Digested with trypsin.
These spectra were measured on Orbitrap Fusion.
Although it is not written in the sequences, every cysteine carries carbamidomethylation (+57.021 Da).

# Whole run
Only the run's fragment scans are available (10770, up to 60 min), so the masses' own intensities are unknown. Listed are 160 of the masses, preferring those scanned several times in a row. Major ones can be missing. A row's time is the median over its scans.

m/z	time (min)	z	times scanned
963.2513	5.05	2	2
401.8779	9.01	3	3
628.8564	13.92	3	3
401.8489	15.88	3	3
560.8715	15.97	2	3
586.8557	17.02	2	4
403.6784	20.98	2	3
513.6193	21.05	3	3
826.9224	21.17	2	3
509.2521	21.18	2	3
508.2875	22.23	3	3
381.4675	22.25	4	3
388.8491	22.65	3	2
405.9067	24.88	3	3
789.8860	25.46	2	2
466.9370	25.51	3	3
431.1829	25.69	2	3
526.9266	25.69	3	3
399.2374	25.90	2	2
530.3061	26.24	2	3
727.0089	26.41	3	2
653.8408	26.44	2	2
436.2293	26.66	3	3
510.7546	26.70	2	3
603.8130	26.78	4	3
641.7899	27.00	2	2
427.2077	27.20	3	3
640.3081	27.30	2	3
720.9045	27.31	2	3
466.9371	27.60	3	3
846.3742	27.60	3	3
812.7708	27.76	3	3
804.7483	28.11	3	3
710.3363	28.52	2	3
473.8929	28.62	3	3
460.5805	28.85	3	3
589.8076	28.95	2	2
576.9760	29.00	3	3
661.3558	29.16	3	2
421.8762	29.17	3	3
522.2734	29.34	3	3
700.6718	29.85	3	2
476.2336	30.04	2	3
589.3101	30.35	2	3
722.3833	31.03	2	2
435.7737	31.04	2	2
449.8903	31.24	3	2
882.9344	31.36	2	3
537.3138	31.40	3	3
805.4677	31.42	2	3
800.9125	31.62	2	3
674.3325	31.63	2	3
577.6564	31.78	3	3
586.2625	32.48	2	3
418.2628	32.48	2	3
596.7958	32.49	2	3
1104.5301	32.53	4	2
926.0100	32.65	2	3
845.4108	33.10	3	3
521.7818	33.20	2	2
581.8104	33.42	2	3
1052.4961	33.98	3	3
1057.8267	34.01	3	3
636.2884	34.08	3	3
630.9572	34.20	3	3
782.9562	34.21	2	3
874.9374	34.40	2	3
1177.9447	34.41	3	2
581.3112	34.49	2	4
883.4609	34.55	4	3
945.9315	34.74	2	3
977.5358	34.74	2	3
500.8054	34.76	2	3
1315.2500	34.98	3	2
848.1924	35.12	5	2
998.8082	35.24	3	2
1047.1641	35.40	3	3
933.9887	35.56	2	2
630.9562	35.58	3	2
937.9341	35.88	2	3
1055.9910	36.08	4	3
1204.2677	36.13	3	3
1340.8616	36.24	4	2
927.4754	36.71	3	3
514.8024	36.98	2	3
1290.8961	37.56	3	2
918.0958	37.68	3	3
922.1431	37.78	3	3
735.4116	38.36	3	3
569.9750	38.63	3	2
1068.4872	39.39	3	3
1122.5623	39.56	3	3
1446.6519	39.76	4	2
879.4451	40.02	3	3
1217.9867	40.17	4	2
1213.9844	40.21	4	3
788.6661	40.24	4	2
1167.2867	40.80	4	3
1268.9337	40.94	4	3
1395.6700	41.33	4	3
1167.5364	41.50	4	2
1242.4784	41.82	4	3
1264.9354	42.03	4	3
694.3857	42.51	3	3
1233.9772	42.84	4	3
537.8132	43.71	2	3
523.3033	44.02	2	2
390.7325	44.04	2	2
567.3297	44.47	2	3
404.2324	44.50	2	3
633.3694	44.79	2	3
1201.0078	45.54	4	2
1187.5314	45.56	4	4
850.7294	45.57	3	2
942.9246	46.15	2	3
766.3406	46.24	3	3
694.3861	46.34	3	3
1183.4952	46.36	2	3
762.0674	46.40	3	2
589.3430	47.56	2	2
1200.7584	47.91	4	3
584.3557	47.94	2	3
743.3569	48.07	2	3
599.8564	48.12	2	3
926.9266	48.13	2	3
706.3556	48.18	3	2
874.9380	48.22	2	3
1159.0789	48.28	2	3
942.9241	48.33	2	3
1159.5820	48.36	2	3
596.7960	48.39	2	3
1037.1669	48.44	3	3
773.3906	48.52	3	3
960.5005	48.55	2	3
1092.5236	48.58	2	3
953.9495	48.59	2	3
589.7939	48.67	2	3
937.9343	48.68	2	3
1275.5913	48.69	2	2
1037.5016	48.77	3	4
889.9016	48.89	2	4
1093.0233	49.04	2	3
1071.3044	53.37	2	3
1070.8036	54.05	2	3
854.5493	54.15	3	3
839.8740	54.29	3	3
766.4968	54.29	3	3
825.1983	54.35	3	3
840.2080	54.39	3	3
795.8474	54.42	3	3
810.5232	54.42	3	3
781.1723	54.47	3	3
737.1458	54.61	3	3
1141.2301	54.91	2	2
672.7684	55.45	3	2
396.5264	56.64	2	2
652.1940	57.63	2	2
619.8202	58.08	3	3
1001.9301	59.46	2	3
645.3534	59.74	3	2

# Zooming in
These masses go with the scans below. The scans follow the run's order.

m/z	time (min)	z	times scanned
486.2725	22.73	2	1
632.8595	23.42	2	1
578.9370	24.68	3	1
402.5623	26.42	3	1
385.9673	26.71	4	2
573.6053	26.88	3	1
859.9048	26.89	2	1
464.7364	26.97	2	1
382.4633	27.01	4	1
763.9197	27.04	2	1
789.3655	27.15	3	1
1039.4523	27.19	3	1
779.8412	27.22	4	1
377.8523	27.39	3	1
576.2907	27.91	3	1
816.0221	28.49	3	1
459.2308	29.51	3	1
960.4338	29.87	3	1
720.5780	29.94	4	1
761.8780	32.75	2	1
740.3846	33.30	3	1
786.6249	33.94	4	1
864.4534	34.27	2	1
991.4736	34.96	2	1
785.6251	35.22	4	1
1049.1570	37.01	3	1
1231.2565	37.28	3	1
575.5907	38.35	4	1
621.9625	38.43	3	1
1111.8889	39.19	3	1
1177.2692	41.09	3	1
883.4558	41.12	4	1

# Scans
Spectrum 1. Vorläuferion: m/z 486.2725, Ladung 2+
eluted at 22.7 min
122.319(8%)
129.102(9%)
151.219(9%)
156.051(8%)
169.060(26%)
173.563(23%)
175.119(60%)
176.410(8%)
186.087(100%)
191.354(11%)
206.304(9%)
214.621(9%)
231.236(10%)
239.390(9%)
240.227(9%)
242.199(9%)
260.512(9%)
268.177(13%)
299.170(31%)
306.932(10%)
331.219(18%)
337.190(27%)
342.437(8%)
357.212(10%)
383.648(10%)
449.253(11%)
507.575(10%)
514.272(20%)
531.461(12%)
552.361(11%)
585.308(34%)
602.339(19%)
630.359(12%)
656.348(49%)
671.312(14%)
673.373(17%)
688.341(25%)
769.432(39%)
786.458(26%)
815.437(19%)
Ranking:
#1 GQLAAAERR [very strong]
Fragment assignments: [(169.060, "b2-NH3"), (175.119, "y1"), (186.087, "b2"), (299.170, "b3"), (331.219, "y2"), (337.190, "y6(2+)"), (449.253, "y8-NH3(2+)"), (514.272, "y4-NH3"), (585.308, "y5-NH3"), (602.339, "y5"), (656.348, "y6-NH3"), (673.373, "y6"), (769.432, "y7-NH3"), (786.458, "y7")]

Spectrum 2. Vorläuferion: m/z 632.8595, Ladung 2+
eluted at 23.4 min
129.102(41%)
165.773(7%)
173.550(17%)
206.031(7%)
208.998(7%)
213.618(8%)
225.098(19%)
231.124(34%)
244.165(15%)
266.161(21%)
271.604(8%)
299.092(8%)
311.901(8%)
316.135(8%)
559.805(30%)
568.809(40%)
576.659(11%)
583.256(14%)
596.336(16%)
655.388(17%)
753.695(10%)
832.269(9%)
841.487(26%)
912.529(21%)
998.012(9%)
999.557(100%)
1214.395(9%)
Ranking:
#1 KHSASVVVAGGPR [strong]
Fragment assignments: [(225.098, "internal HS"), (266.161, "b2"), (559.805, "y12-H2O(2+)"), (568.809, "y12(2+)"), (655.388, "y7"), (841.487, "y9"), (912.529, "y10"), (999.557, "y11")]

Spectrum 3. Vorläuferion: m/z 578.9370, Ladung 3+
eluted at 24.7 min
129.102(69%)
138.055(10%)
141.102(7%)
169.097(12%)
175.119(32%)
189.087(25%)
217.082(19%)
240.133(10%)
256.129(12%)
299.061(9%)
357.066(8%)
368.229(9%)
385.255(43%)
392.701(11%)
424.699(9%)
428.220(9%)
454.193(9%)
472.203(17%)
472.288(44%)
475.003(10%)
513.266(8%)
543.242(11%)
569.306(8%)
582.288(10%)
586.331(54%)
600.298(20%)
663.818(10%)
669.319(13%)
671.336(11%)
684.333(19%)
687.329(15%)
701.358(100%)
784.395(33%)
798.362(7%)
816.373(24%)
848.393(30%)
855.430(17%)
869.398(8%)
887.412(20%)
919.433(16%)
Ranking:
#1 SEKPASSEAM(ox)DNSPIR [very strong]
Fragment assignments: [(141.102, "internal PA-CO"), (169.097, "internal PA"), (175.119, "y1"), (189.087, "a2"), (217.082, "b2"), (256.129, "internal PAS"), (368.229, "y3-NH3"), (385.255, "y3"), (392.701, "y7-CH4SO(2+)"), (424.699, "y7(2+)"), (472.203, "internal PASSE"), (472.288, "y4"), (513.266, "b5"), (543.242, "internal PASSEA"), (569.306, "y5-NH3"), (582.288, "b6-H2O"), (586.331, "y5"), (600.298, "b6"), (669.319, "b7-H2O"), (684.333, "y6-NH3"), (687.329, "b7"), (701.358, "y6"), (784.395, "y7-CH4SO"), (798.362, "b8-H2O"), (816.373, "b8"), (848.393, "y7"), (855.430, "y8-CH4SO"), (869.398, "b9-H2O"), (887.412, "b9"), (919.433, "y8")]

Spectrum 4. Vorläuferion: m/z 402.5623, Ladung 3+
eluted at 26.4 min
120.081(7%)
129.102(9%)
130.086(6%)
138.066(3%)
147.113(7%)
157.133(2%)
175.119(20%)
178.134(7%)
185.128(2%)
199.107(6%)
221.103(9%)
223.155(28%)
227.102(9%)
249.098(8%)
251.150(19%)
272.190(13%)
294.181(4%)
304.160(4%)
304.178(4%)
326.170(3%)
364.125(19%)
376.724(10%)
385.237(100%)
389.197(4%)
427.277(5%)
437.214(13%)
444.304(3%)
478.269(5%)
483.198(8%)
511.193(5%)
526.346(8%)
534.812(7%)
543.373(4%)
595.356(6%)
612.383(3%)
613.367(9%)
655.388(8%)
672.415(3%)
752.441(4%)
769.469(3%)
Ranking:
#1 HLADPEVLRR [very strong]
Fragment assignments: [(157.133, "internal LA-CO"), (175.119, "y1"), (185.128, "internal LA"), (199.107, "internal PE-CO"), (223.155, "a2"), (227.102, "internal PE"), (251.150, "b2"), (272.190, "y4(2+)"), (304.178, "b3-H2O"), (326.170, "internal PEV"), (376.724, "y6-NH3(2+)"), (385.237, "y6(2+)"), (427.277, "y3-NH3"), (437.214, "b4"), (444.304, "y3"), (478.269, "y8(2+)"), (526.346, "y4-NH3"), (534.812, "y9(2+)"), (543.373, "y4"), (595.356, "internal PEVLR"), (655.388, "y5-NH3"), (672.415, "y5"), (752.441, "y6-NH3"), (769.469, "y6")]

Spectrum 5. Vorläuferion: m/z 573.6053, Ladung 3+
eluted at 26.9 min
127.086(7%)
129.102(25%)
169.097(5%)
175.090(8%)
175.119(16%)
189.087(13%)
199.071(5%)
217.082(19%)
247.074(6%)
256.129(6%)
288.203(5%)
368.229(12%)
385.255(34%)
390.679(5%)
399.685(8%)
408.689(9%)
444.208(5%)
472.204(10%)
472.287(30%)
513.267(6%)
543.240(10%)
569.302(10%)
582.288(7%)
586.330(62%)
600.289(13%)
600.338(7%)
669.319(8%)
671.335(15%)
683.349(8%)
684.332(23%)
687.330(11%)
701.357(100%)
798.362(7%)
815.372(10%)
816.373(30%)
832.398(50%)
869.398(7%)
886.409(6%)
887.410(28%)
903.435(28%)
Relative to scan 3, the neutral mass is about 16.00 Da lighter. Recurring here: scan 3's b7, b8, b9, y1, y3, y4, y5 and y6. Moved by the same mass: that scan's y7 to 832.398, y8 to 903.435.
Ranking:
#1 SEKPASSEAMDNSPIR [very strong]
Fragment assignments: [(169.097, "internal PA"), (175.119, "y1"), (189.087, "a2"), (199.071, "b2-H2O"), (217.082, "b2"), (247.074, "internal MD"), (256.129, "internal PAS"), (288.203, "y2"), (368.229, "y3-NH3"), (385.255, "y3"), (399.685, "b8-H2O(2+)"), (408.689, "b8(2+)"), (444.208, "b9(2+)"), (472.204, "internal PASSE"), (472.287, "y4"), (513.267, "b5"), (543.240, "internal PASSEA"), (569.302, "y5-NH3"), (582.288, "b6-H2O"), (586.330, "y5"), (669.319, "b7-H2O"), (683.349, "y6-H2O"), (684.332, "y6-NH3"), (687.330, "b7"), (701.357, "y6"), (798.362, "b8-H2O"), (815.372, "y7-NH3"), (816.373, "b8"), (832.398, "y7"), (869.398, "b9-H2O"), (886.409, "y8-NH3"), (887.410, "b9"), (903.435, "y8")]

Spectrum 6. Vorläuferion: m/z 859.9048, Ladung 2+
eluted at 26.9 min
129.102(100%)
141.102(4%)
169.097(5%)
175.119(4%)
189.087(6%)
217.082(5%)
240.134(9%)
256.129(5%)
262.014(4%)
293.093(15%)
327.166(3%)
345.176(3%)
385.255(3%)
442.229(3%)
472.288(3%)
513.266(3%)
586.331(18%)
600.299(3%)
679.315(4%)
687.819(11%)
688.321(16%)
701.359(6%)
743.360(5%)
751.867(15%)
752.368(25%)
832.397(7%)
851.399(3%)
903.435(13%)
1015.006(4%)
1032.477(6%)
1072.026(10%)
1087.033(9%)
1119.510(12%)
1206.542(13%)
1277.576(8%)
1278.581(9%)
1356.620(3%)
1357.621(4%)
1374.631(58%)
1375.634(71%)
Same neutral mass as scan 5, at another charge and at about the same time. Recurring here: scan 5's b5, y1, y3, y4, y5, y6, y7 and y8.
Ranking:
#1 SEKPASSEAMDNSPIR [very strong]
Fragment assignments: [(141.102, "internal PA-CO"), (169.097, "internal PA"), (175.119, "y1"), (189.087, "a2"), (217.082, "b2"), (256.129, "internal PAS"), (327.166, "b3-H2O"), (345.176, "b3"), (385.255, "y3"), (442.229, "b4"), (472.288, "y4"), (513.266, "b5"), (586.331, "y5"), (600.299, "b6"), (687.819, "y13(2+)"), (688.321, "y13(2+) iso1"), (701.359, "y6"), (743.360, "y14-NH3(2+)"), (751.867, "y14(2+)"), (752.368, "y14(2+) iso1"), (832.397, "y7"), (851.399, "parent-NH3(2+)"), (903.435, "y8"), (1032.477, "y9"), (1119.510, "y10"), (1206.542, "y11"), (1277.576, "y12"), (1278.581, "y12 iso1"), (1356.620, "y13-H2O"), (1357.621, "y13-H2O iso1"), (1374.631, "y13"), (1375.634, "y13 iso1")]

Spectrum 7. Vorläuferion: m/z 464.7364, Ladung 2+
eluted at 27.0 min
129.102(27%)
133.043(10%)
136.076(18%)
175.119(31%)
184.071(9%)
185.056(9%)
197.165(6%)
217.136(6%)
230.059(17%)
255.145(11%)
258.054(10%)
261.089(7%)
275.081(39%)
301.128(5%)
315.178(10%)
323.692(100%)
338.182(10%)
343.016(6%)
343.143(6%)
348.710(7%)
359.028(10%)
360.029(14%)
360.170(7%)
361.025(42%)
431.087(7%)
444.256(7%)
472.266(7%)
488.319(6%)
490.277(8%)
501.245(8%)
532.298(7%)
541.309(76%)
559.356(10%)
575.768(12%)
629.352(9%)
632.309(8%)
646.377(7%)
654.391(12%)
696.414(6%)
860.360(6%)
Ranking:
#1 CNIPTAPR [very strong]
Fragment assignments: [(133.043, "a1"), (175.119, "y1"), (255.145, "y2-NH3"), (258.054, "b2-NH3"), (275.081, "b2"), (360.170, "a3"), (444.256, "y4"), (541.309, "y5"), (654.391, "y6")]

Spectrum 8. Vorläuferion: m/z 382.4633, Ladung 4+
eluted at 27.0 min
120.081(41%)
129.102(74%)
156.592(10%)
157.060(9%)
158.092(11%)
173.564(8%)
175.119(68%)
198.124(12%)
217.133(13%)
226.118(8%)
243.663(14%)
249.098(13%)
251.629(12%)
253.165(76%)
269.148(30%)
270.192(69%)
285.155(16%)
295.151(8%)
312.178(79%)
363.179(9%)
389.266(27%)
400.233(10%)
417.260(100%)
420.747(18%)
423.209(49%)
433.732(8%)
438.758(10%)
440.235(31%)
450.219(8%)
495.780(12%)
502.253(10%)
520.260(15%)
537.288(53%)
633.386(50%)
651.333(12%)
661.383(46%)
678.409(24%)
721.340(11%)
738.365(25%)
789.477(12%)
Ranking:
#1 LRFPFKSNPQHR [very strong]
Fragment assignments: [(120.081, "imm. F"), (156.592, "y2(2+)"), (158.092, "y1-NH3"), (175.119, "y1"), (198.124, "internal PQ-CO"), (226.118, "internal PQ"), (253.165, "b2-NH3"), (269.148, "y4(2+)"), (270.192, "b2"), (295.151, "y2-NH3"), (312.178, "y2"), (363.179, "internal PQH"), (389.266, "a3"), (400.233, "b3-NH3"), (417.260, "b3"), (423.209, "y3-NH3"), (433.732, "y7(2+)"), (438.758, "b7(2+)"), (440.235, "y3"), (495.780, "b8(2+)"), (520.260, "y4-NH3"), (537.288, "y4"), (633.386, "a5"), (651.333, "y5"), (661.383, "b5"), (721.340, "y6-NH3"), (738.365, "y6"), (789.477, "b6")]

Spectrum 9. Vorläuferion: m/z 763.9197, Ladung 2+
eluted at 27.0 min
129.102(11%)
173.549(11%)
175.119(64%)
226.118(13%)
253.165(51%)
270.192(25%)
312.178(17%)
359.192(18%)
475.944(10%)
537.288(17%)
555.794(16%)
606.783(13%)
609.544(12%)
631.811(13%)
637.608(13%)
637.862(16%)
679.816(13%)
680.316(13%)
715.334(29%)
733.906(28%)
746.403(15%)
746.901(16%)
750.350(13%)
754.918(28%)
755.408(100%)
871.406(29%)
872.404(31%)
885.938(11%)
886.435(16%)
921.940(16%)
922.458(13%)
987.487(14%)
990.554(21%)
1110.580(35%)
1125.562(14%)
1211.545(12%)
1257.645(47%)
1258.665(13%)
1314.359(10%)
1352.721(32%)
The same neutral mass as scan 8, in a different charge state and at about the same time. Recurring here: that scan's b2, y1, y2 and y4.
Ranking:
#1 LRFPFKSNPQHR [strong]
Fragment assignments: [(175.119, "y1"), (226.118, "internal PQ"), (253.165, "b2-NH3"), (270.192, "b2"), (312.178, "y2"), (537.288, "y4"), (555.794, "y9(2+)"), (754.918, "parent-H2O(2+)"), (755.408, "parent-NH3(2+)"), (990.554, "b8"), (1110.580, "y9"), (1257.645, "y10"), (1352.721, "b11")]

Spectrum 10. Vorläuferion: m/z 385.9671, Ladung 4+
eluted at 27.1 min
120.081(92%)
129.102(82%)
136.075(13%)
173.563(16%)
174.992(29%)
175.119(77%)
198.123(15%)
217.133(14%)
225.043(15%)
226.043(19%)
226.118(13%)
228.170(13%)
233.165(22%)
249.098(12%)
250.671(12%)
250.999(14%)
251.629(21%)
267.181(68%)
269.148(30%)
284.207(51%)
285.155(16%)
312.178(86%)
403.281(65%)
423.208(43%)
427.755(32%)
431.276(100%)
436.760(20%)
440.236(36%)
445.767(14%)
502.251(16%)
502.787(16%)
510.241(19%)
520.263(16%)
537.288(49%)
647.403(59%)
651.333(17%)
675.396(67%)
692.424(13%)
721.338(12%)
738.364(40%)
Compared with scan 9, the neutral mass is about 14.01 Da heavier. Shared peaks include that scan's y1, y2 and y4. Shifted by that mass: scan 9's b2 to 284.207.
Ranking:
#1 LR(me)FPFKSNPQHR [strong]
Fragment assignments: [(120.081, "imm. F"), (175.119, "y1"), (198.123, "internal PQ-CO"), (226.118, "internal PQ"), (267.181, "b2-NH3"), (269.148, "y4(2+)"), (284.207, "b2"), (312.178, "y2"), (403.281, "a3"), (423.208, "y3-NH3"), (431.276, "b3"), (436.760, "b7-H2O(2+)"), (440.236, "y3"), (445.767, "b7(2+)"), (502.787, "b8(2+)"), (520.263, "y4-NH3"), (537.288, "y4"), (647.403, "a5"), (651.333, "y5"), (675.396, "b5"), (721.338, "y6-NH3"), (738.364, "y6")]

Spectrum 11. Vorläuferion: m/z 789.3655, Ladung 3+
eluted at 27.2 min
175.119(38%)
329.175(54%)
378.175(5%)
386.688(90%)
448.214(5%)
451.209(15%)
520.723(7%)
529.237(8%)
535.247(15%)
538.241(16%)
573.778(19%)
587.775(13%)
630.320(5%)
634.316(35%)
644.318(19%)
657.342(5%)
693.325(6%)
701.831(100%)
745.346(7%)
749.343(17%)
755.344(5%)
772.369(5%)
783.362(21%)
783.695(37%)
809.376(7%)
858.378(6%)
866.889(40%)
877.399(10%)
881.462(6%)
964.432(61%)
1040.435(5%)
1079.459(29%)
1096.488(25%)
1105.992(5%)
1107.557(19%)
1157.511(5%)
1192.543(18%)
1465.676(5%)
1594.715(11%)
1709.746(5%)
Ranking:
#1 RRQTDDESSVLDSQDVSSADR [very strong]
Fragment assignments: [(175.119, "y1"), (329.175, "b5(2+)"), (378.175, "b6-NH3(2+)"), (386.688, "b6(2+)"), (448.214, "y4"), (451.209, "b7(2+)"), (529.237, "b9-H2O(2+)"), (535.247, "y5"), (538.241, "b9(2+)"), (587.775, "b10(2+)"), (634.316, "y6"), (644.318, "b11(2+)"), (657.342, "b5"), (701.831, "b12(2+)"), (745.346, "b13(2+)"), (749.343, "y7"), (755.344, "b6-NH3"), (772.369, "b6"), (783.362, "parent-H2O(3+)"), (783.695, "parent-NH3(3+)"), (809.376, "b14(2+)"), (858.378, "b15-NH3(2+)"), (866.889, "b15(2+)"), (877.399, "y8"), (964.432, "y9"), (1079.459, "y10"), (1096.488, "b20(2+)"), (1157.511, "b10-NH3"), (1192.543, "y11"), (1465.676, "y14"), (1594.715, "y15"), (1709.746, "y16")]

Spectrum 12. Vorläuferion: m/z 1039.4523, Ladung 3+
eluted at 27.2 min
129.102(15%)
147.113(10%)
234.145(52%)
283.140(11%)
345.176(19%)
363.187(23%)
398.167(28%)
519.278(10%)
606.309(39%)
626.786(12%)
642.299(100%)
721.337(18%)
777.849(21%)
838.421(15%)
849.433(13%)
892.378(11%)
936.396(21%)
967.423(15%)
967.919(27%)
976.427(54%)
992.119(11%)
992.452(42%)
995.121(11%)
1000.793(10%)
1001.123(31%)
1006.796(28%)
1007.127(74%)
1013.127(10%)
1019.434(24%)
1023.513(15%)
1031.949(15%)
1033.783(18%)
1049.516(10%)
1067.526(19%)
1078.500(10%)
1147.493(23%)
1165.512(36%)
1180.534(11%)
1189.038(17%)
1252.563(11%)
Ranking:
#1 WRETS(ph)PVTQPANDSTNSSNDKDSGVESK [strong]
#2 WRET(ph)SPVTQPANDSTNSSNDKDSGVESK [very weak]
These differ only in where the modification sits.
Fragment assignments for the first candidate: [(129.102, "y1-H2O"), (147.113, "y1"), (234.145, "y2"), (283.140, "internal PAN"), (345.176, "y3-H2O"), (363.187, "y3"), (398.167, "internal PAND"), (519.278, "y5"), (606.309, "y6"), (626.786, "y12(2+)"), (642.299, "b5-H3PO4"), (721.337, "y7"), (777.849, "y15(2+)"), (838.421, "b7-H3PO4"), (849.433, "y8"), (892.378, "y17(2+)"), (936.396, "b7"), (967.919, "y19-NH3(2+)"), (1006.796, "parent-H3PO4(3+)"), (1007.127, "parent-H3PO4(3+) iso1"), (1019.434, "b8-H2O"), (1031.949, "y20-NH3(2+)"), (1033.783, "parent-NH3(3+)"), (1067.526, "b9-H3PO4"), (1078.500, "y10"), (1147.493, "b9-H2O"), (1165.512, "b9"), (1180.534, "y23-NH3(2+)"), (1189.038, "y23(2+)"), (1252.563, "y12")]

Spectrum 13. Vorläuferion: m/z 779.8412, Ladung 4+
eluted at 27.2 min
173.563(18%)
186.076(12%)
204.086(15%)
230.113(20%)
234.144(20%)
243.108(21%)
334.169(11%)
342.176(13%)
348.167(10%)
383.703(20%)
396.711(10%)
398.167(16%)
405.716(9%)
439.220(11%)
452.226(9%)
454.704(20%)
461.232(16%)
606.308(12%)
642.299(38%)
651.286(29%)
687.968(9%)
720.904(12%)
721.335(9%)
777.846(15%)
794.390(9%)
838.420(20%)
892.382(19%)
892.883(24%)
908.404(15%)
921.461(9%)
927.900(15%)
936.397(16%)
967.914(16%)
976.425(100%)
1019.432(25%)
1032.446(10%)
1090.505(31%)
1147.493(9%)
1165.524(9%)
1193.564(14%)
The same neutral mass as scan 12, at another charge and at about the same time. The peaks in common include that scan's b7, y2, y6, y7, y15(2+) and y17(2+).
Ranking:
#1 WRETS(ph)PVTQPANDSTNSSNDKDSGVESK [moderate]
#2 WRET(ph)SPVTQPANDSTNSSNDKDSGVESK [very weak]
These differ only in where the modification sits.
Fragment assignments for the first candidate: [(230.113, "internal TQ"), (234.144, "y2"), (398.167, "internal PAND"), (606.308, "y6"), (642.299, "b5-H3PO4"), (651.286, "y19(3+)"), (721.335, "y7"), (777.846, "y15(2+)"), (838.420, "b7-H3PO4"), (892.382, "y17(2+)"), (892.883, "y17(2+) iso1"), (908.404, "a7"), (927.900, "y18(2+)"), (936.397, "b7"), (1019.432, "b8-H2O"), (1147.493, "b9-H2O")]

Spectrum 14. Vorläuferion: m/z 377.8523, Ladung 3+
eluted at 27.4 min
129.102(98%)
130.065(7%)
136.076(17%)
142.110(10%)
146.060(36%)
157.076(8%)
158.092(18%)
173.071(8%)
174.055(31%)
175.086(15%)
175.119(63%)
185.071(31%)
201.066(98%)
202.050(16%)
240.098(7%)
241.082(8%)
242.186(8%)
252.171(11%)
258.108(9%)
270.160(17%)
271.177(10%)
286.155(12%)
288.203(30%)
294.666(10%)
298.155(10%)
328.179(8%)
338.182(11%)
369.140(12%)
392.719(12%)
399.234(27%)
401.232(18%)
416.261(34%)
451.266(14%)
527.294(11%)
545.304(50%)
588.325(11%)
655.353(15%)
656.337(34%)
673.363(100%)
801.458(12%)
Ranking:
#1 LEDADHLYR [very strong]
Fragment assignments: [(136.076, "imm. Y"), (158.092, "y1-NH3"), (175.119, "y1"), (286.155, "y4-NH3(2+)"), (294.666, "y4(2+)"), (338.182, "y2"), (451.266, "y3"), (588.325, "y4")]

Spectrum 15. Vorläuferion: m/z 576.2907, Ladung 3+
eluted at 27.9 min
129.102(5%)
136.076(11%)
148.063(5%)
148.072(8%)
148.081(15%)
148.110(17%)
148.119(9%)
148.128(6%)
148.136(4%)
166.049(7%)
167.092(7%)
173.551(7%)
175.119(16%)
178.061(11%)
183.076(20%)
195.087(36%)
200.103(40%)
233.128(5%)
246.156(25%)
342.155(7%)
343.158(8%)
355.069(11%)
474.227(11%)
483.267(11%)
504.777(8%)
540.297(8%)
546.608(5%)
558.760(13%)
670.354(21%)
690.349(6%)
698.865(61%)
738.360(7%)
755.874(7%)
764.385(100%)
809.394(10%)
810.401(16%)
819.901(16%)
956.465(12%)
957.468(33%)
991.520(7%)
Ranking:
#1 AQMGPYAFQRPPHAR [very strong]
Fragment assignments: [(136.076, "imm. Y"), (175.119, "y1"), (183.076, "b2-NH3"), (200.103, "b2"), (246.156, "y2"), (504.777, "y8(2+)"), (540.297, "y9(2+)"), (670.354, "y11(2+)"), (690.349, "y12-NH3(2+)"), (698.865, "y12(2+)"), (755.874, "y13-NH3(2+)"), (764.385, "y13(2+)"), (819.901, "y14-NH3(2+)"), (991.520, "y8-NH3")]

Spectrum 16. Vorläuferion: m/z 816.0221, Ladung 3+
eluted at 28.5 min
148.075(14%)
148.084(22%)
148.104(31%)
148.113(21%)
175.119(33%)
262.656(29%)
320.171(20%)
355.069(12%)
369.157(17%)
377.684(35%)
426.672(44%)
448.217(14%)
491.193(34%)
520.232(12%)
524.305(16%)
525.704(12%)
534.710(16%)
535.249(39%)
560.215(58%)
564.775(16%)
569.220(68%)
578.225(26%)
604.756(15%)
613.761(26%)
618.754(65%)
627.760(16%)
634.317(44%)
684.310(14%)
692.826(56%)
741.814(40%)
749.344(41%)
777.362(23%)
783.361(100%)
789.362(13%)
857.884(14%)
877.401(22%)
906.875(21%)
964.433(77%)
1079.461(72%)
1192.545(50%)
Compared with scan 11, this peptide measures about 79.97 Da heavier. The peaks in common include scan 11's y4, y5, y6, y7, y8, y9, y10 and y11. Moved by the same mass, divided by the ion's charge: that scan's b5(2+) to 369.157, b6(2+) to 426.672, b7(2+) to 491.193, b9(2+) to 578.225, b10(2+) to 627.760.
Ranking:
#1 RRQT(ph)DDESSVLDSQDVSSADR [very strong]
Fragment assignments: [(148.104, "b2-H2O(2+)"), (175.119, "y1"), (262.656, "b4-H3PO4(2+)"), (320.171, "b5-H3PO4(2+)"), (369.157, "b5(2+)"), (377.684, "b6-H3PO4(2+)"), (426.672, "b6(2+)"), (448.217, "y4"), (491.193, "b7(2+)"), (524.305, "b4-H3PO4"), (525.704, "b8-H2O(2+)"), (534.710, "b8(2+)"), (535.249, "y5"), (569.220, "b9-H2O(2+)"), (578.225, "b9(2+)"), (618.754, "b10-H2O(2+)"), (627.760, "b10(2+)"), (634.317, "y6"), (692.826, "b12-H3PO4(2+)"), (741.814, "b12(2+)"), (749.344, "y7"), (783.361, "parent-H3PO4(3+)"), (857.884, "b15-H3PO4(2+)"), (877.401, "y8"), (906.875, "b15(2+)"), (964.433, "y9"), (1079.461, "y10"), (1192.545, "y11")]

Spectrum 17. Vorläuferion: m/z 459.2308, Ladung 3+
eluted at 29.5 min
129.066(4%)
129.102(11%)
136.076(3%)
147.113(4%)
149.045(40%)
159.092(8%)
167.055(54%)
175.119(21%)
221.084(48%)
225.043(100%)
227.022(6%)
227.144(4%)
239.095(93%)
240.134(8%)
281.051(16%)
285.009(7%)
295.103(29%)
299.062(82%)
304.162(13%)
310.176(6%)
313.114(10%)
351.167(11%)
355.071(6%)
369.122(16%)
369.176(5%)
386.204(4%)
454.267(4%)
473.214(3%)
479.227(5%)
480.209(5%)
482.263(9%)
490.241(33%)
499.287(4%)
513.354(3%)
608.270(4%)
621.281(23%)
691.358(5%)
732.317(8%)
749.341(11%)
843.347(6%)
Ranking:
#1 QKEIQQMWER [very strong]
Fragment assignments: [(159.092, "imm. W"), (175.119, "y1"), (240.134, "b2-NH3"), (304.162, "y2"), (369.176, "b3-NH3"), (386.204, "b3"), (473.214, "y3-NH3"), (482.263, "b4-NH3"), (490.241, "y3"), (499.287, "b4"), (621.281, "y4"), (732.317, "y5-NH3"), (749.341, "y5")]

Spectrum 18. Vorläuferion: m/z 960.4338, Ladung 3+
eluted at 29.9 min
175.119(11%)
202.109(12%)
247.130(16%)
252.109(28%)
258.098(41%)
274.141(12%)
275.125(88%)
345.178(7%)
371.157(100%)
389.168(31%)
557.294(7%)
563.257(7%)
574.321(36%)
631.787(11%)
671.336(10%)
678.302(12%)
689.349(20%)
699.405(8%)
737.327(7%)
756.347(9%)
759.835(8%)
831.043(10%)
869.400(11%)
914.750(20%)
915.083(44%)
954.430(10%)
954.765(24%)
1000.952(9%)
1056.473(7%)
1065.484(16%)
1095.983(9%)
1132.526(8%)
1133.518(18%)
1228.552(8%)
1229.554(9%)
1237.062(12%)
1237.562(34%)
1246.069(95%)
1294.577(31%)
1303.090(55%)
Ranking:
#1 HHNPQHQQYANYVHSFSDDGRWR [very strong]
Fragment assignments: [(175.119, "y1"), (247.130, "a2"), (252.109, "internal HN"), (275.125, "b2"), (345.178, "y5(2+)"), (371.157, "b3-H2O"), (389.168, "b3"), (557.294, "y4-NH3"), (563.257, "y9(2+)"), (574.321, "y4"), (631.787, "y10(2+)"), (671.336, "y5-H2O"), (678.302, "b11(2+)"), (689.349, "y5"), (759.835, "b12(2+)"), (831.043, "y20(3+)"), (914.750, "y22(3+)"), (915.083, "y22(3+) iso1"), (954.430, "parent-H2O(3+)"), (954.765, "parent-NH3(3+)"), (1000.952, "y16(2+)"), (1056.473, "y17-NH3(2+)"), (1095.983, "b18(2+)"), (1133.518, "y18(2+)"), (1237.062, "y20-H2O(2+)"), (1237.562, "y20-NH3(2+)"), (1246.069, "y20(2+)"), (1294.577, "y21-NH3(2+)"), (1303.090, "y21(2+)")]

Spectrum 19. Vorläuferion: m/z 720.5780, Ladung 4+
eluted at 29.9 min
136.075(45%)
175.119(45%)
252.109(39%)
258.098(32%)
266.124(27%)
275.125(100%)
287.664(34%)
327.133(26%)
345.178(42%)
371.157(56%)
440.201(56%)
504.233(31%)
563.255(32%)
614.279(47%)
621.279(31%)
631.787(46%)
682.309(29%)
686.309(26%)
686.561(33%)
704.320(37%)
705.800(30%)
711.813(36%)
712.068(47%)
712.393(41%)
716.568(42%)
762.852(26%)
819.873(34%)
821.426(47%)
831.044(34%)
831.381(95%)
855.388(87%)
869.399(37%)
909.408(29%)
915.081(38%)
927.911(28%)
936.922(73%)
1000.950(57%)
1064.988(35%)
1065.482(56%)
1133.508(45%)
Same neutral mass as scan 18, at another charge and at about the same time. Recurring here: that scan's b2, y1, y5(2+), y9(2+), y10(2+), y16(2+), y18(2+) and y20(3+).
Ranking:
#1 HHNPQHQQYANYVHSFSDDGRWR [very strong]
Fragment assignments: [(136.075, "imm. Y"), (175.119, "y1"), (252.109, "internal HN"), (266.124, "internal QH"), (275.125, "b2"), (287.664, "y4(2+)"), (345.178, "y5(2+)"), (371.157, "b3-H2O"), (440.201, "b7(2+)"), (504.233, "b8(2+)"), (563.255, "y9(2+)"), (614.279, "b5"), (621.279, "b10(2+)"), (631.787, "y10(2+)"), (686.309, "y22(4+)"), (686.561, "y22(4+) iso1"), (762.852, "y12(2+)"), (819.873, "y13(2+)"), (831.044, "y20(3+)"), (831.381, "y20(3+) iso1"), (855.388, "y14(2+)"), (927.911, "y15-H2O(2+)"), (936.922, "y15(2+)"), (1000.950, "y16(2+)"), (1064.988, "y17(2+)"), (1065.482, "y17(2+) iso1"), (1133.508, "y18(2+)")]

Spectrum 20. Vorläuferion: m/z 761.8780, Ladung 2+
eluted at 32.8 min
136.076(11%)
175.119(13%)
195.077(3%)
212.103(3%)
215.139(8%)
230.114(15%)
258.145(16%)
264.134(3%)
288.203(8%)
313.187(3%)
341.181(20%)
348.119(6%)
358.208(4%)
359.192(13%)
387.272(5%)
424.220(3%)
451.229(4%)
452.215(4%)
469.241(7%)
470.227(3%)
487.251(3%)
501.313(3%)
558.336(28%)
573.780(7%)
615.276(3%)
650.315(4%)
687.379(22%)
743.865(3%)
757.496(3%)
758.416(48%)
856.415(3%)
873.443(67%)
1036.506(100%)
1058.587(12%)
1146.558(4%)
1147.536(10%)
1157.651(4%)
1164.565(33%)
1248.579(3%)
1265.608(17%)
Ranking:
#1 SGLTQYDAEGNVIR [very strong]
Fragment assignments: [(136.076, "imm. Y"), (175.119, "y1"), (212.103, "internal TQ-H2O"), (215.139, "internal LT"), (230.114, "internal TQ"), (258.145, "b3"), (288.203, "y2"), (341.181, "b4-H2O"), (359.192, "b4"), (387.272, "y3"), (469.241, "b5-H2O"), (470.227, "b5-NH3"), (487.251, "b5"), (501.313, "y4"), (558.336, "y5"), (573.780, "y10-H2O(2+)"), (650.315, "b6"), (687.379, "y6"), (758.416, "y7"), (856.415, "y8-NH3"), (873.443, "y8"), (1036.506, "y9"), (1146.558, "y10-H2O"), (1147.536, "y10-NH3"), (1164.565, "y10"), (1248.579, "y11-NH3"), (1265.608, "y11")]

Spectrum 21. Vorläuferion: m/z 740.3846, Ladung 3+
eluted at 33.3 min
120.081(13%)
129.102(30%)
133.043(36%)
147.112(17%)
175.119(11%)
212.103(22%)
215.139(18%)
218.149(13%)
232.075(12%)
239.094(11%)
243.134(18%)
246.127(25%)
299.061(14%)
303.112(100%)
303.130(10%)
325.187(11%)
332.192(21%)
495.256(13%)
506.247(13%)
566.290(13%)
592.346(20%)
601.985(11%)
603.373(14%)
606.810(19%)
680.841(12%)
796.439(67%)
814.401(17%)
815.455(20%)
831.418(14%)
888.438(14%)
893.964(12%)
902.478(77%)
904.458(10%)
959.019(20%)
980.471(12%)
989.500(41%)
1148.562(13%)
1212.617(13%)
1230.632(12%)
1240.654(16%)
Ranking:
#1 AACLPDHRPLVPNADFINAK [strong]
Fragment assignments: [(120.081, "imm. F"), (129.102, "y1-H2O"), (133.043, "imm. C(cam)"), (147.112, "y1"), (212.103, "internal PN"), (218.149, "y2"), (232.075, "internal AC"), (303.112, "b3"), (332.192, "y3"), (495.256, "y9(2+)"), (506.247, "internal PDHR"), (566.290, "b10(2+)"), (592.346, "y5"), (796.439, "y14(2+)"), (814.401, "b15(2+)"), (893.964, "y16-NH3(2+)"), (902.478, "y16(2+)"), (959.019, "y17(2+)"), (989.500, "y9"), (1230.632, "b11")]
Probably co-isolated: LEAELASHEPAIQAVQEAGEK, charge 3, m/z 740.71; its peaks: b2 243.134, y8 831.418, b9 980.471, b11 1148.562, y12 1240.654

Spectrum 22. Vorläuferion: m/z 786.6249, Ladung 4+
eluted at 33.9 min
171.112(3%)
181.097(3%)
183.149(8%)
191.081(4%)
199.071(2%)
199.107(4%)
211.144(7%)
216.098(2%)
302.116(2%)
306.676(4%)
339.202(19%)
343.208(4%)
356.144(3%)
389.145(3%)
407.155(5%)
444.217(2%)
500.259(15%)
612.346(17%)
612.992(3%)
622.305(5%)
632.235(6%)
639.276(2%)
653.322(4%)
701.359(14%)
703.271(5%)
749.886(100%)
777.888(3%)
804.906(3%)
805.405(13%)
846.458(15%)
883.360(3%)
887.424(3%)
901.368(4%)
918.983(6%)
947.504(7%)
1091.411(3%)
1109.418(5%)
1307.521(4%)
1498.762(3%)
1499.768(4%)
Ranking:
#1 ESW(kyn)PGM(ox)GSGEAPTPLQPPEEVTPHPATPAR [very weak]
#2 ESW(kyn)P(ox)GMGSGEAPTPLQPPEEVTPHPATPAR [very weak]
These differ only in where the modification sits.
Fragment assignments for the first candidate: [(171.112, "internal PT-CO"), (181.097, "internal PT-H2O"), (183.149, "internal PL-CO"), (199.071, "b2-H2O"), (199.107, "internal PT"), (211.144, "internal PL"), (302.116, "internal PGM(ox)"), (306.676, "y6(2+)"), (339.202, "internal PLQ"), (343.208, "y3"), (356.144, "internal PEE"), (389.145, "b3-H2O"), (407.155, "b3"), (500.259, "y14(3+)"), (612.346, "y6"), (612.992, "y17(3+)"), (701.359, "y13(2+)"), (749.886, "y14(2+)"), (804.906, "y15-H2O(2+)"), (805.405, "y15-NH3(2+)"), (846.458, "y8"), (918.983, "y17(2+)"), (947.504, "y9"), (1091.411, "b11-H2O"), (1109.418, "b11"), (1307.521, "b13"), (1498.762, "y14"), (1499.768, "y14 iso1")]

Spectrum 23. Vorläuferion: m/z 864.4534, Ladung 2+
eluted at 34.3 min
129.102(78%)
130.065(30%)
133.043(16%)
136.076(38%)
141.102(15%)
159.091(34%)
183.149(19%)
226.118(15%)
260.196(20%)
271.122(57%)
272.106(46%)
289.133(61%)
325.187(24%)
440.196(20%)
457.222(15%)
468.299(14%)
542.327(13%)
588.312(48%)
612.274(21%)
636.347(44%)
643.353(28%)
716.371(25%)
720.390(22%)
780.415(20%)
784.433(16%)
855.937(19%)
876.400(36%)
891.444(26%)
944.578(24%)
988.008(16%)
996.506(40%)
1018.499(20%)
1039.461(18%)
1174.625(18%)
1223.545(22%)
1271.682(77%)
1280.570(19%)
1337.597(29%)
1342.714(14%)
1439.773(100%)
Ranking:
#1 CKPAPDDSALTQALLK [strong]
Fragment assignments: [(129.102, "y1-H2O"), (133.043, "a1"), (260.196, "y2"), (271.122, "b2-H2O"), (272.106, "b2-NH3"), (289.133, "b2"), (440.196, "b4-NH3"), (457.222, "b4"), (636.347, "y12(2+)"), (720.390, "y14(2+)"), (784.433, "y15(2+)"), (855.937, "parent-NH3(2+)"), (944.578, "y9"), (1174.625, "y11"), (1271.682, "y12"), (1342.714, "y13"), (1439.773, "y14")]

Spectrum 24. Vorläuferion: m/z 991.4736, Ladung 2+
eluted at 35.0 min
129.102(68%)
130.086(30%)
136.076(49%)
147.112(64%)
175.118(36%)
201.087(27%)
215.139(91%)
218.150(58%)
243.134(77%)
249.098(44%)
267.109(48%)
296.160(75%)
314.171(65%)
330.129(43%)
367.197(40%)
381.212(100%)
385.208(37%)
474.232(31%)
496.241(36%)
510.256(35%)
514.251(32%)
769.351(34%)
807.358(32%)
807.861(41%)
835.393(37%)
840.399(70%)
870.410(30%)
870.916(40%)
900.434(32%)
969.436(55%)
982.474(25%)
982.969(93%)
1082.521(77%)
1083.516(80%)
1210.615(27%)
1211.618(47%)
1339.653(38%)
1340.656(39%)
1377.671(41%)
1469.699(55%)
Ranking:
#1 ELAAEEEKLEAQMEYAK [very strong]
Fragment assignments: [(129.102, "y1-H2O"), (130.086, "y1-NH3"), (136.076, "imm. Y"), (147.112, "y1"), (201.087, "internal AE"), (215.139, "a2"), (218.150, "y2"), (243.134, "b2"), (296.160, "b3-H2O"), (314.171, "b3"), (330.129, "internal AEE"), (367.197, "b4-H2O"), (381.212, "y3"), (385.208, "b4"), (496.241, "b5-H2O"), (510.256, "y4"), (514.251, "b5"), (769.351, "y6"), (840.399, "y7"), (870.410, "y15(2+)"), (870.916, "y15(2+) iso1"), (900.434, "b8"), (969.436, "y8"), (982.474, "parent-H2O(2+)"), (982.969, "parent-NH3(2+)"), (1082.521, "y9"), (1083.516, "y9 iso1"), (1210.615, "y10"), (1339.653, "y11"), (1340.656, "y11 iso1")]

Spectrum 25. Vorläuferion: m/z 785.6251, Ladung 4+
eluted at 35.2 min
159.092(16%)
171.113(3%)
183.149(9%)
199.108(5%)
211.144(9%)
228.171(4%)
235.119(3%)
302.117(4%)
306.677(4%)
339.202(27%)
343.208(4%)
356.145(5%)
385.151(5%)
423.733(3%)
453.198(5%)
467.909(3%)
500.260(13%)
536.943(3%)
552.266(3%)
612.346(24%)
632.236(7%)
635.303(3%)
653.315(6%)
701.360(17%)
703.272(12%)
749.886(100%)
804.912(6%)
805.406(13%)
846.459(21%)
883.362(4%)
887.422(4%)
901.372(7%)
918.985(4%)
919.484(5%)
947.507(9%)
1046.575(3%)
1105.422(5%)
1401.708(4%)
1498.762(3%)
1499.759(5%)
Ranking:
#1 ESWPGM(ox)GSGEAPTPLQPPEEVTPHPATPAR [strong]
Fragment assignments: [(159.092, "imm. W"), (171.113, "internal PT-CO"), (183.149, "internal PL-CO"), (199.108, "internal PT"), (211.144, "internal PL"), (235.119, "internal PH"), (302.117, "internal PGM(ox)"), (306.677, "y6(2+)"), (339.202, "internal PLQ"), (343.208, "y3"), (356.145, "internal PEE"), (385.151, "b3-H2O"), (423.733, "y8(2+)"), (453.198, "internal PPEE"), (467.909, "y13(3+)"), (500.260, "y14(3+)"), (552.266, "internal PPEEV"), (612.346, "y6"), (653.315, "internal PPEEVT"), (701.360, "y13(2+)"), (749.886, "y14(2+)"), (804.912, "y15-H2O(2+)"), (805.406, "y15-NH3(2+)"), (846.459, "y8"), (918.985, "y17(2+)"), (919.484, "y17(2+) iso1"), (947.507, "y9"), (1046.575, "y10"), (1105.422, "b11"), (1401.708, "y13"), (1498.762, "y14"), (1499.759, "y14 iso1")]

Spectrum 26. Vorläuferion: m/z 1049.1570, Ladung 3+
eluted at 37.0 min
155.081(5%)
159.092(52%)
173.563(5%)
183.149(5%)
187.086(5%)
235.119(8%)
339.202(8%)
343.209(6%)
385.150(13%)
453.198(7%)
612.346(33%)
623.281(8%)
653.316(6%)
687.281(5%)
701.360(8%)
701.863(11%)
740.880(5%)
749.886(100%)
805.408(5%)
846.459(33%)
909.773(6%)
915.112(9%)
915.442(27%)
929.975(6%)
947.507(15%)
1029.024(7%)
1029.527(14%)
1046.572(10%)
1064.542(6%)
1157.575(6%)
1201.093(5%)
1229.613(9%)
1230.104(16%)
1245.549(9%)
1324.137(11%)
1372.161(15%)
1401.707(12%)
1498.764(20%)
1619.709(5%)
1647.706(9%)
Ranking: no peptide assigned

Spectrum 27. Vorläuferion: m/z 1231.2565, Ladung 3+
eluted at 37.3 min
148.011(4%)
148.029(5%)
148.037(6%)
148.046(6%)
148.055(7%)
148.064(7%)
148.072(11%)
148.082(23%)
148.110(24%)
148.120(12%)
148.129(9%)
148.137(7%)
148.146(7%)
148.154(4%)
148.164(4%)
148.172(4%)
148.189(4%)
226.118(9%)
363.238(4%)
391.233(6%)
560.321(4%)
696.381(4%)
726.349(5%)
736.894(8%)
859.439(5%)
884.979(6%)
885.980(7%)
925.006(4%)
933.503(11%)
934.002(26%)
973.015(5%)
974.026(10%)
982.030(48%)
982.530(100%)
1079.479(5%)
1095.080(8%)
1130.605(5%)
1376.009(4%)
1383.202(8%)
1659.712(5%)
Ranking: no confident match

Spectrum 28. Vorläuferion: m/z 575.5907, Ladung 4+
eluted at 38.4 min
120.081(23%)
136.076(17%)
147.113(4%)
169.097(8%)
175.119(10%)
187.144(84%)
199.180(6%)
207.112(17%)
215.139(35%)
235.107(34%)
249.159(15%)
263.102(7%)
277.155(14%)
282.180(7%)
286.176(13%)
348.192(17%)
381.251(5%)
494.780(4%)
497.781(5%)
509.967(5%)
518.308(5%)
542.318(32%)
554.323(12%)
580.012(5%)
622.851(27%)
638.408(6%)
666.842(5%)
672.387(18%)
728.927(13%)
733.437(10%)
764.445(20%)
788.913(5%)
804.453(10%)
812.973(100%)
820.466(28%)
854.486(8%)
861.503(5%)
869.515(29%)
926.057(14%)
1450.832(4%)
Ranking:
#1 TLAYILPAIVHINNQPPIRR [very strong]
Fragment assignments: [(136.076, "imm. Y"), (169.097, "internal PA"), (175.119, "y1"), (187.144, "a2"), (207.112, "internal AY-CO"), (215.139, "b2"), (235.107, "internal AY"), (249.159, "internal YI-CO"), (277.155, "internal YI"), (282.180, "internal LPA"), (286.176, "b3"), (348.192, "internal LAY"), (381.251, "internal PAIV"), (497.781, "y8(2+)"), (509.967, "y13(3+)"), (518.308, "internal PAIVH"), (542.318, "y14(3+)"), (554.323, "y9(2+)"), (580.012, "y15(3+)"), (622.851, "y10(2+)"), (638.408, "y5"), (672.387, "y11(2+)"), (728.927, "y12(2+)"), (733.437, "y19(3+)"), (764.445, "y13(2+)"), (804.453, "y14-NH3(2+)"), (812.973, "y14(2+)"), (869.515, "y15(2+)"), (926.057, "y16(2+)")]

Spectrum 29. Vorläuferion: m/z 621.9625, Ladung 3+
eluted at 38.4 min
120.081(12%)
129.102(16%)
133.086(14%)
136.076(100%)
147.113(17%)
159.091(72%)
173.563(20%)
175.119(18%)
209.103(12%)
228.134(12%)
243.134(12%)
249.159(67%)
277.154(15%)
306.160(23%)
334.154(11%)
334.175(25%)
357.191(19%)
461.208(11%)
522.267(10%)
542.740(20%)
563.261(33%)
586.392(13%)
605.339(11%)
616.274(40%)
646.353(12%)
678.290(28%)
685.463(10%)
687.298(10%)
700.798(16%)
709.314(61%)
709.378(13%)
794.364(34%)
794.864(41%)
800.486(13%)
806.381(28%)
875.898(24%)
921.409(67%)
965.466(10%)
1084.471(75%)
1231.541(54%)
Ranking:
#1 IYGIWFYDKDECVR [very strong]
Fragment assignments: [(120.081, "imm. F"), (136.076, "imm. Y"), (159.091, "imm. W"), (175.119, "y1"), (249.159, "a2"), (277.154, "b2"), (306.160, "internal WF-CO"), (334.154, "internal WF"), (334.175, "b3"), (357.191, "internal GIW"), (461.208, "y7(2+)"), (542.740, "y8(2+)"), (563.261, "y4"), (616.274, "y9(2+)"), (678.290, "y5"), (700.798, "y10-NH3(2+)"), (709.314, "y10(2+)"), (794.364, "y12(2+)"), (794.864, "y12(2+) iso1"), (806.381, "y6"), (875.898, "y13(2+)"), (921.409, "y7"), (1084.471, "y8"), (1231.541, "y9")]
Probably co-isolated: VGIDHVLSDEDVVQIVK, charge 3, m/z 622.34; its peaks: y1 147.113, b5 522.267, y5 586.392, y6 685.463, y7 800.486

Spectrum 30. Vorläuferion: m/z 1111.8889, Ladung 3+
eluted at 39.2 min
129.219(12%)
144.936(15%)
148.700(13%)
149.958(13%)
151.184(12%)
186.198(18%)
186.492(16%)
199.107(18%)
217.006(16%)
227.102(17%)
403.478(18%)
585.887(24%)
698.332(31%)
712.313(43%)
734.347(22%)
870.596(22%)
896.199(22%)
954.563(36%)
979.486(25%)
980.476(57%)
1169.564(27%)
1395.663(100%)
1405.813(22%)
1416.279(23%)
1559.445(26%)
Ranking:
#1 ALLDKLTGAAPADQSTNGNVPETGTVVSSFEDK selected as M+1 [weak]
Fragment assignments: [(698.332, "y13(2+)"), (712.313, "y6"), (954.563, "b10"), (1169.564, "y11"), (1395.663, "y13")]

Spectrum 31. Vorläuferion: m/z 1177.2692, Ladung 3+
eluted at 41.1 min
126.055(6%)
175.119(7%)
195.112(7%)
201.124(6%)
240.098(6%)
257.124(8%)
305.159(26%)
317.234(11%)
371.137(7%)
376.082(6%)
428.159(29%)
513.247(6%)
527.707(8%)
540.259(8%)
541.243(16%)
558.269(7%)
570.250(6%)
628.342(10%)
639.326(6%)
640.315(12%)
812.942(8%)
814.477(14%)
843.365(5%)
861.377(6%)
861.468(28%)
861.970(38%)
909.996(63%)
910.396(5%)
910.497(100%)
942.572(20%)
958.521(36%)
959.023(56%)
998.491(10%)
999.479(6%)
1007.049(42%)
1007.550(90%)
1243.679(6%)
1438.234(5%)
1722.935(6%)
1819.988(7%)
Ranking:
#1 QQMGLVSGFGPDTGAAPPPPPVNAWDKPISQTLR [strong]
Fragment assignments: [(175.119, "y1"), (195.112, "internal PP"), (201.124, "internal IS"), (240.098, "b2-NH3"), (257.124, "b2"), (371.137, "b3-NH3"), (428.159, "b4-NH3"), (540.259, "b5-H2O"), (541.243, "b5-NH3"), (558.269, "b5"), (639.326, "b6-H2O"), (640.315, "b6-NH3"), (812.942, "y14(2+)"), (814.477, "y7"), (861.468, "y15(2+)"), (861.970, "y15(2+) iso1"), (909.996, "y16(2+)"), (910.497, "y16(2+) iso1"), (942.572, "y8"), (958.521, "y17(2+)"), (959.023, "y17(2+) iso1"), (1007.049, "y18(2+)"), (1007.550, "y18(2+) iso1"), (1243.679, "y10")]

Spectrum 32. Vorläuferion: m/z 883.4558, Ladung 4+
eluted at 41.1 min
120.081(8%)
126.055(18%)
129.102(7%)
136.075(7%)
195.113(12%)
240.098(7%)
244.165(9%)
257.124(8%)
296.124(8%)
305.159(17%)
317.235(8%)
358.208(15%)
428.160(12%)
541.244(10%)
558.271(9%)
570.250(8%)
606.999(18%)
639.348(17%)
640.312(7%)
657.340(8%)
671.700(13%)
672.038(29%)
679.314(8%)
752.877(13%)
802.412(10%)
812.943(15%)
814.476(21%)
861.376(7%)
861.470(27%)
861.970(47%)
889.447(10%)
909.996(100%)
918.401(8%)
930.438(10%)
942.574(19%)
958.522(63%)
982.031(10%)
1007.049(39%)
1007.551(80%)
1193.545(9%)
Ranking:
#1 QQMGLVSGFGPDTGAAPPPPPVNAWDKPISQTLR selected as M+1 [strong]
Fragment assignments: [(120.081, "imm. F"), (195.113, "internal PP"), (240.098, "b2-NH3"), (257.124, "b2"), (428.160, "b4-NH3"), (541.244, "b5-NH3"), (558.271, "b5"), (606.999, "y16(3+)"), (639.348, "y17(3+)"), (640.312, "b6-NH3"), (657.340, "b6"), (671.700, "y18(3+)"), (672.038, "y18(3+) iso1"), (812.943, "y14(2+)"), (814.476, "y7"), (861.470, "y15(2+)"), (861.970, "y15(2+) iso1"), (909.996, "y16(2+)"), (942.574, "y8"), (958.522, "y17(2+)"), (1007.049, "y18(2+)"), (1007.551, "y18(2+) iso1")]

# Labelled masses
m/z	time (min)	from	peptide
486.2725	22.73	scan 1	GQLAAAERR
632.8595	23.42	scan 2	KHSASVVVAGGPR
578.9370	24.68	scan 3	SEKPASSEAM(ox)DNSPIR
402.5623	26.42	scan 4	HLADPEVLRR
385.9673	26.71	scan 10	LR(me)FPFKSNPQHR
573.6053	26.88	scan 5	SEKPASSEAMDNSPIR
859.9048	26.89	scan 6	SEKPASSEAMDNSPIR
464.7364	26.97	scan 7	CNIPTAPR
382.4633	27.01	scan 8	LRFPFKSNPQHR
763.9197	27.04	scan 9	LRFPFKSNPQHR
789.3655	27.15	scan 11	RRQTDDESSVLDSQDVSSADR
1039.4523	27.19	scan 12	WRETS(ph)PVTQPANDSTNSSNDKDSGVESK (site uncertain)
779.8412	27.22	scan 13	WRETS(ph)PVTQPANDSTNSSNDKDSGVESK (site uncertain)
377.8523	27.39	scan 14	LEDADHLYR
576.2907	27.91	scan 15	AQMGPYAFQRPPHAR
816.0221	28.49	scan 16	RRQT(ph)DDESSVLDSQDVSSADR
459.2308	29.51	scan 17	QKEIQQMWER
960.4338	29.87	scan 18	HHNPQHQQYANYVHSFSDDGRWR
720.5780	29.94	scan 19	HHNPQHQQYANYVHSFSDDGRWR
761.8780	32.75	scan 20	SGLTQYDAEGNVIR
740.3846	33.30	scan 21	AACLPDHRPLVPNADFINAK
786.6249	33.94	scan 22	ESW(kyn)PGM(ox)GSGEAPTPLQPPEEVTPHPATPAR (only a guess)
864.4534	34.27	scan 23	CKPAPDDSALTQALLK
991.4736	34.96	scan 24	ELAAEEEKLEAQMEYAK
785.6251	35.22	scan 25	ESWPGM(ox)GSGEAPTPLQPPEEVTPHPATPAR
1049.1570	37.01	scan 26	not assigned
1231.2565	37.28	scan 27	not assigned
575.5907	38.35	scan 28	TLAYILPAIVHINNQPPIRR
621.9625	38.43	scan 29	IYGIWFYDKDECVR
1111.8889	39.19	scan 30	ALLDKLTGAAPADQSTNGNVPETGTVVSSFEDK selected as M+1 (uncertain)
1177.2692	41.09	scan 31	QQMGLVSGFGPDTGAAPPPPPVNAWDKPISQTLR
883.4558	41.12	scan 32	QQMGLVSGFGPDTGAAPPPPPVNAWDKPISQTLR selected as M+1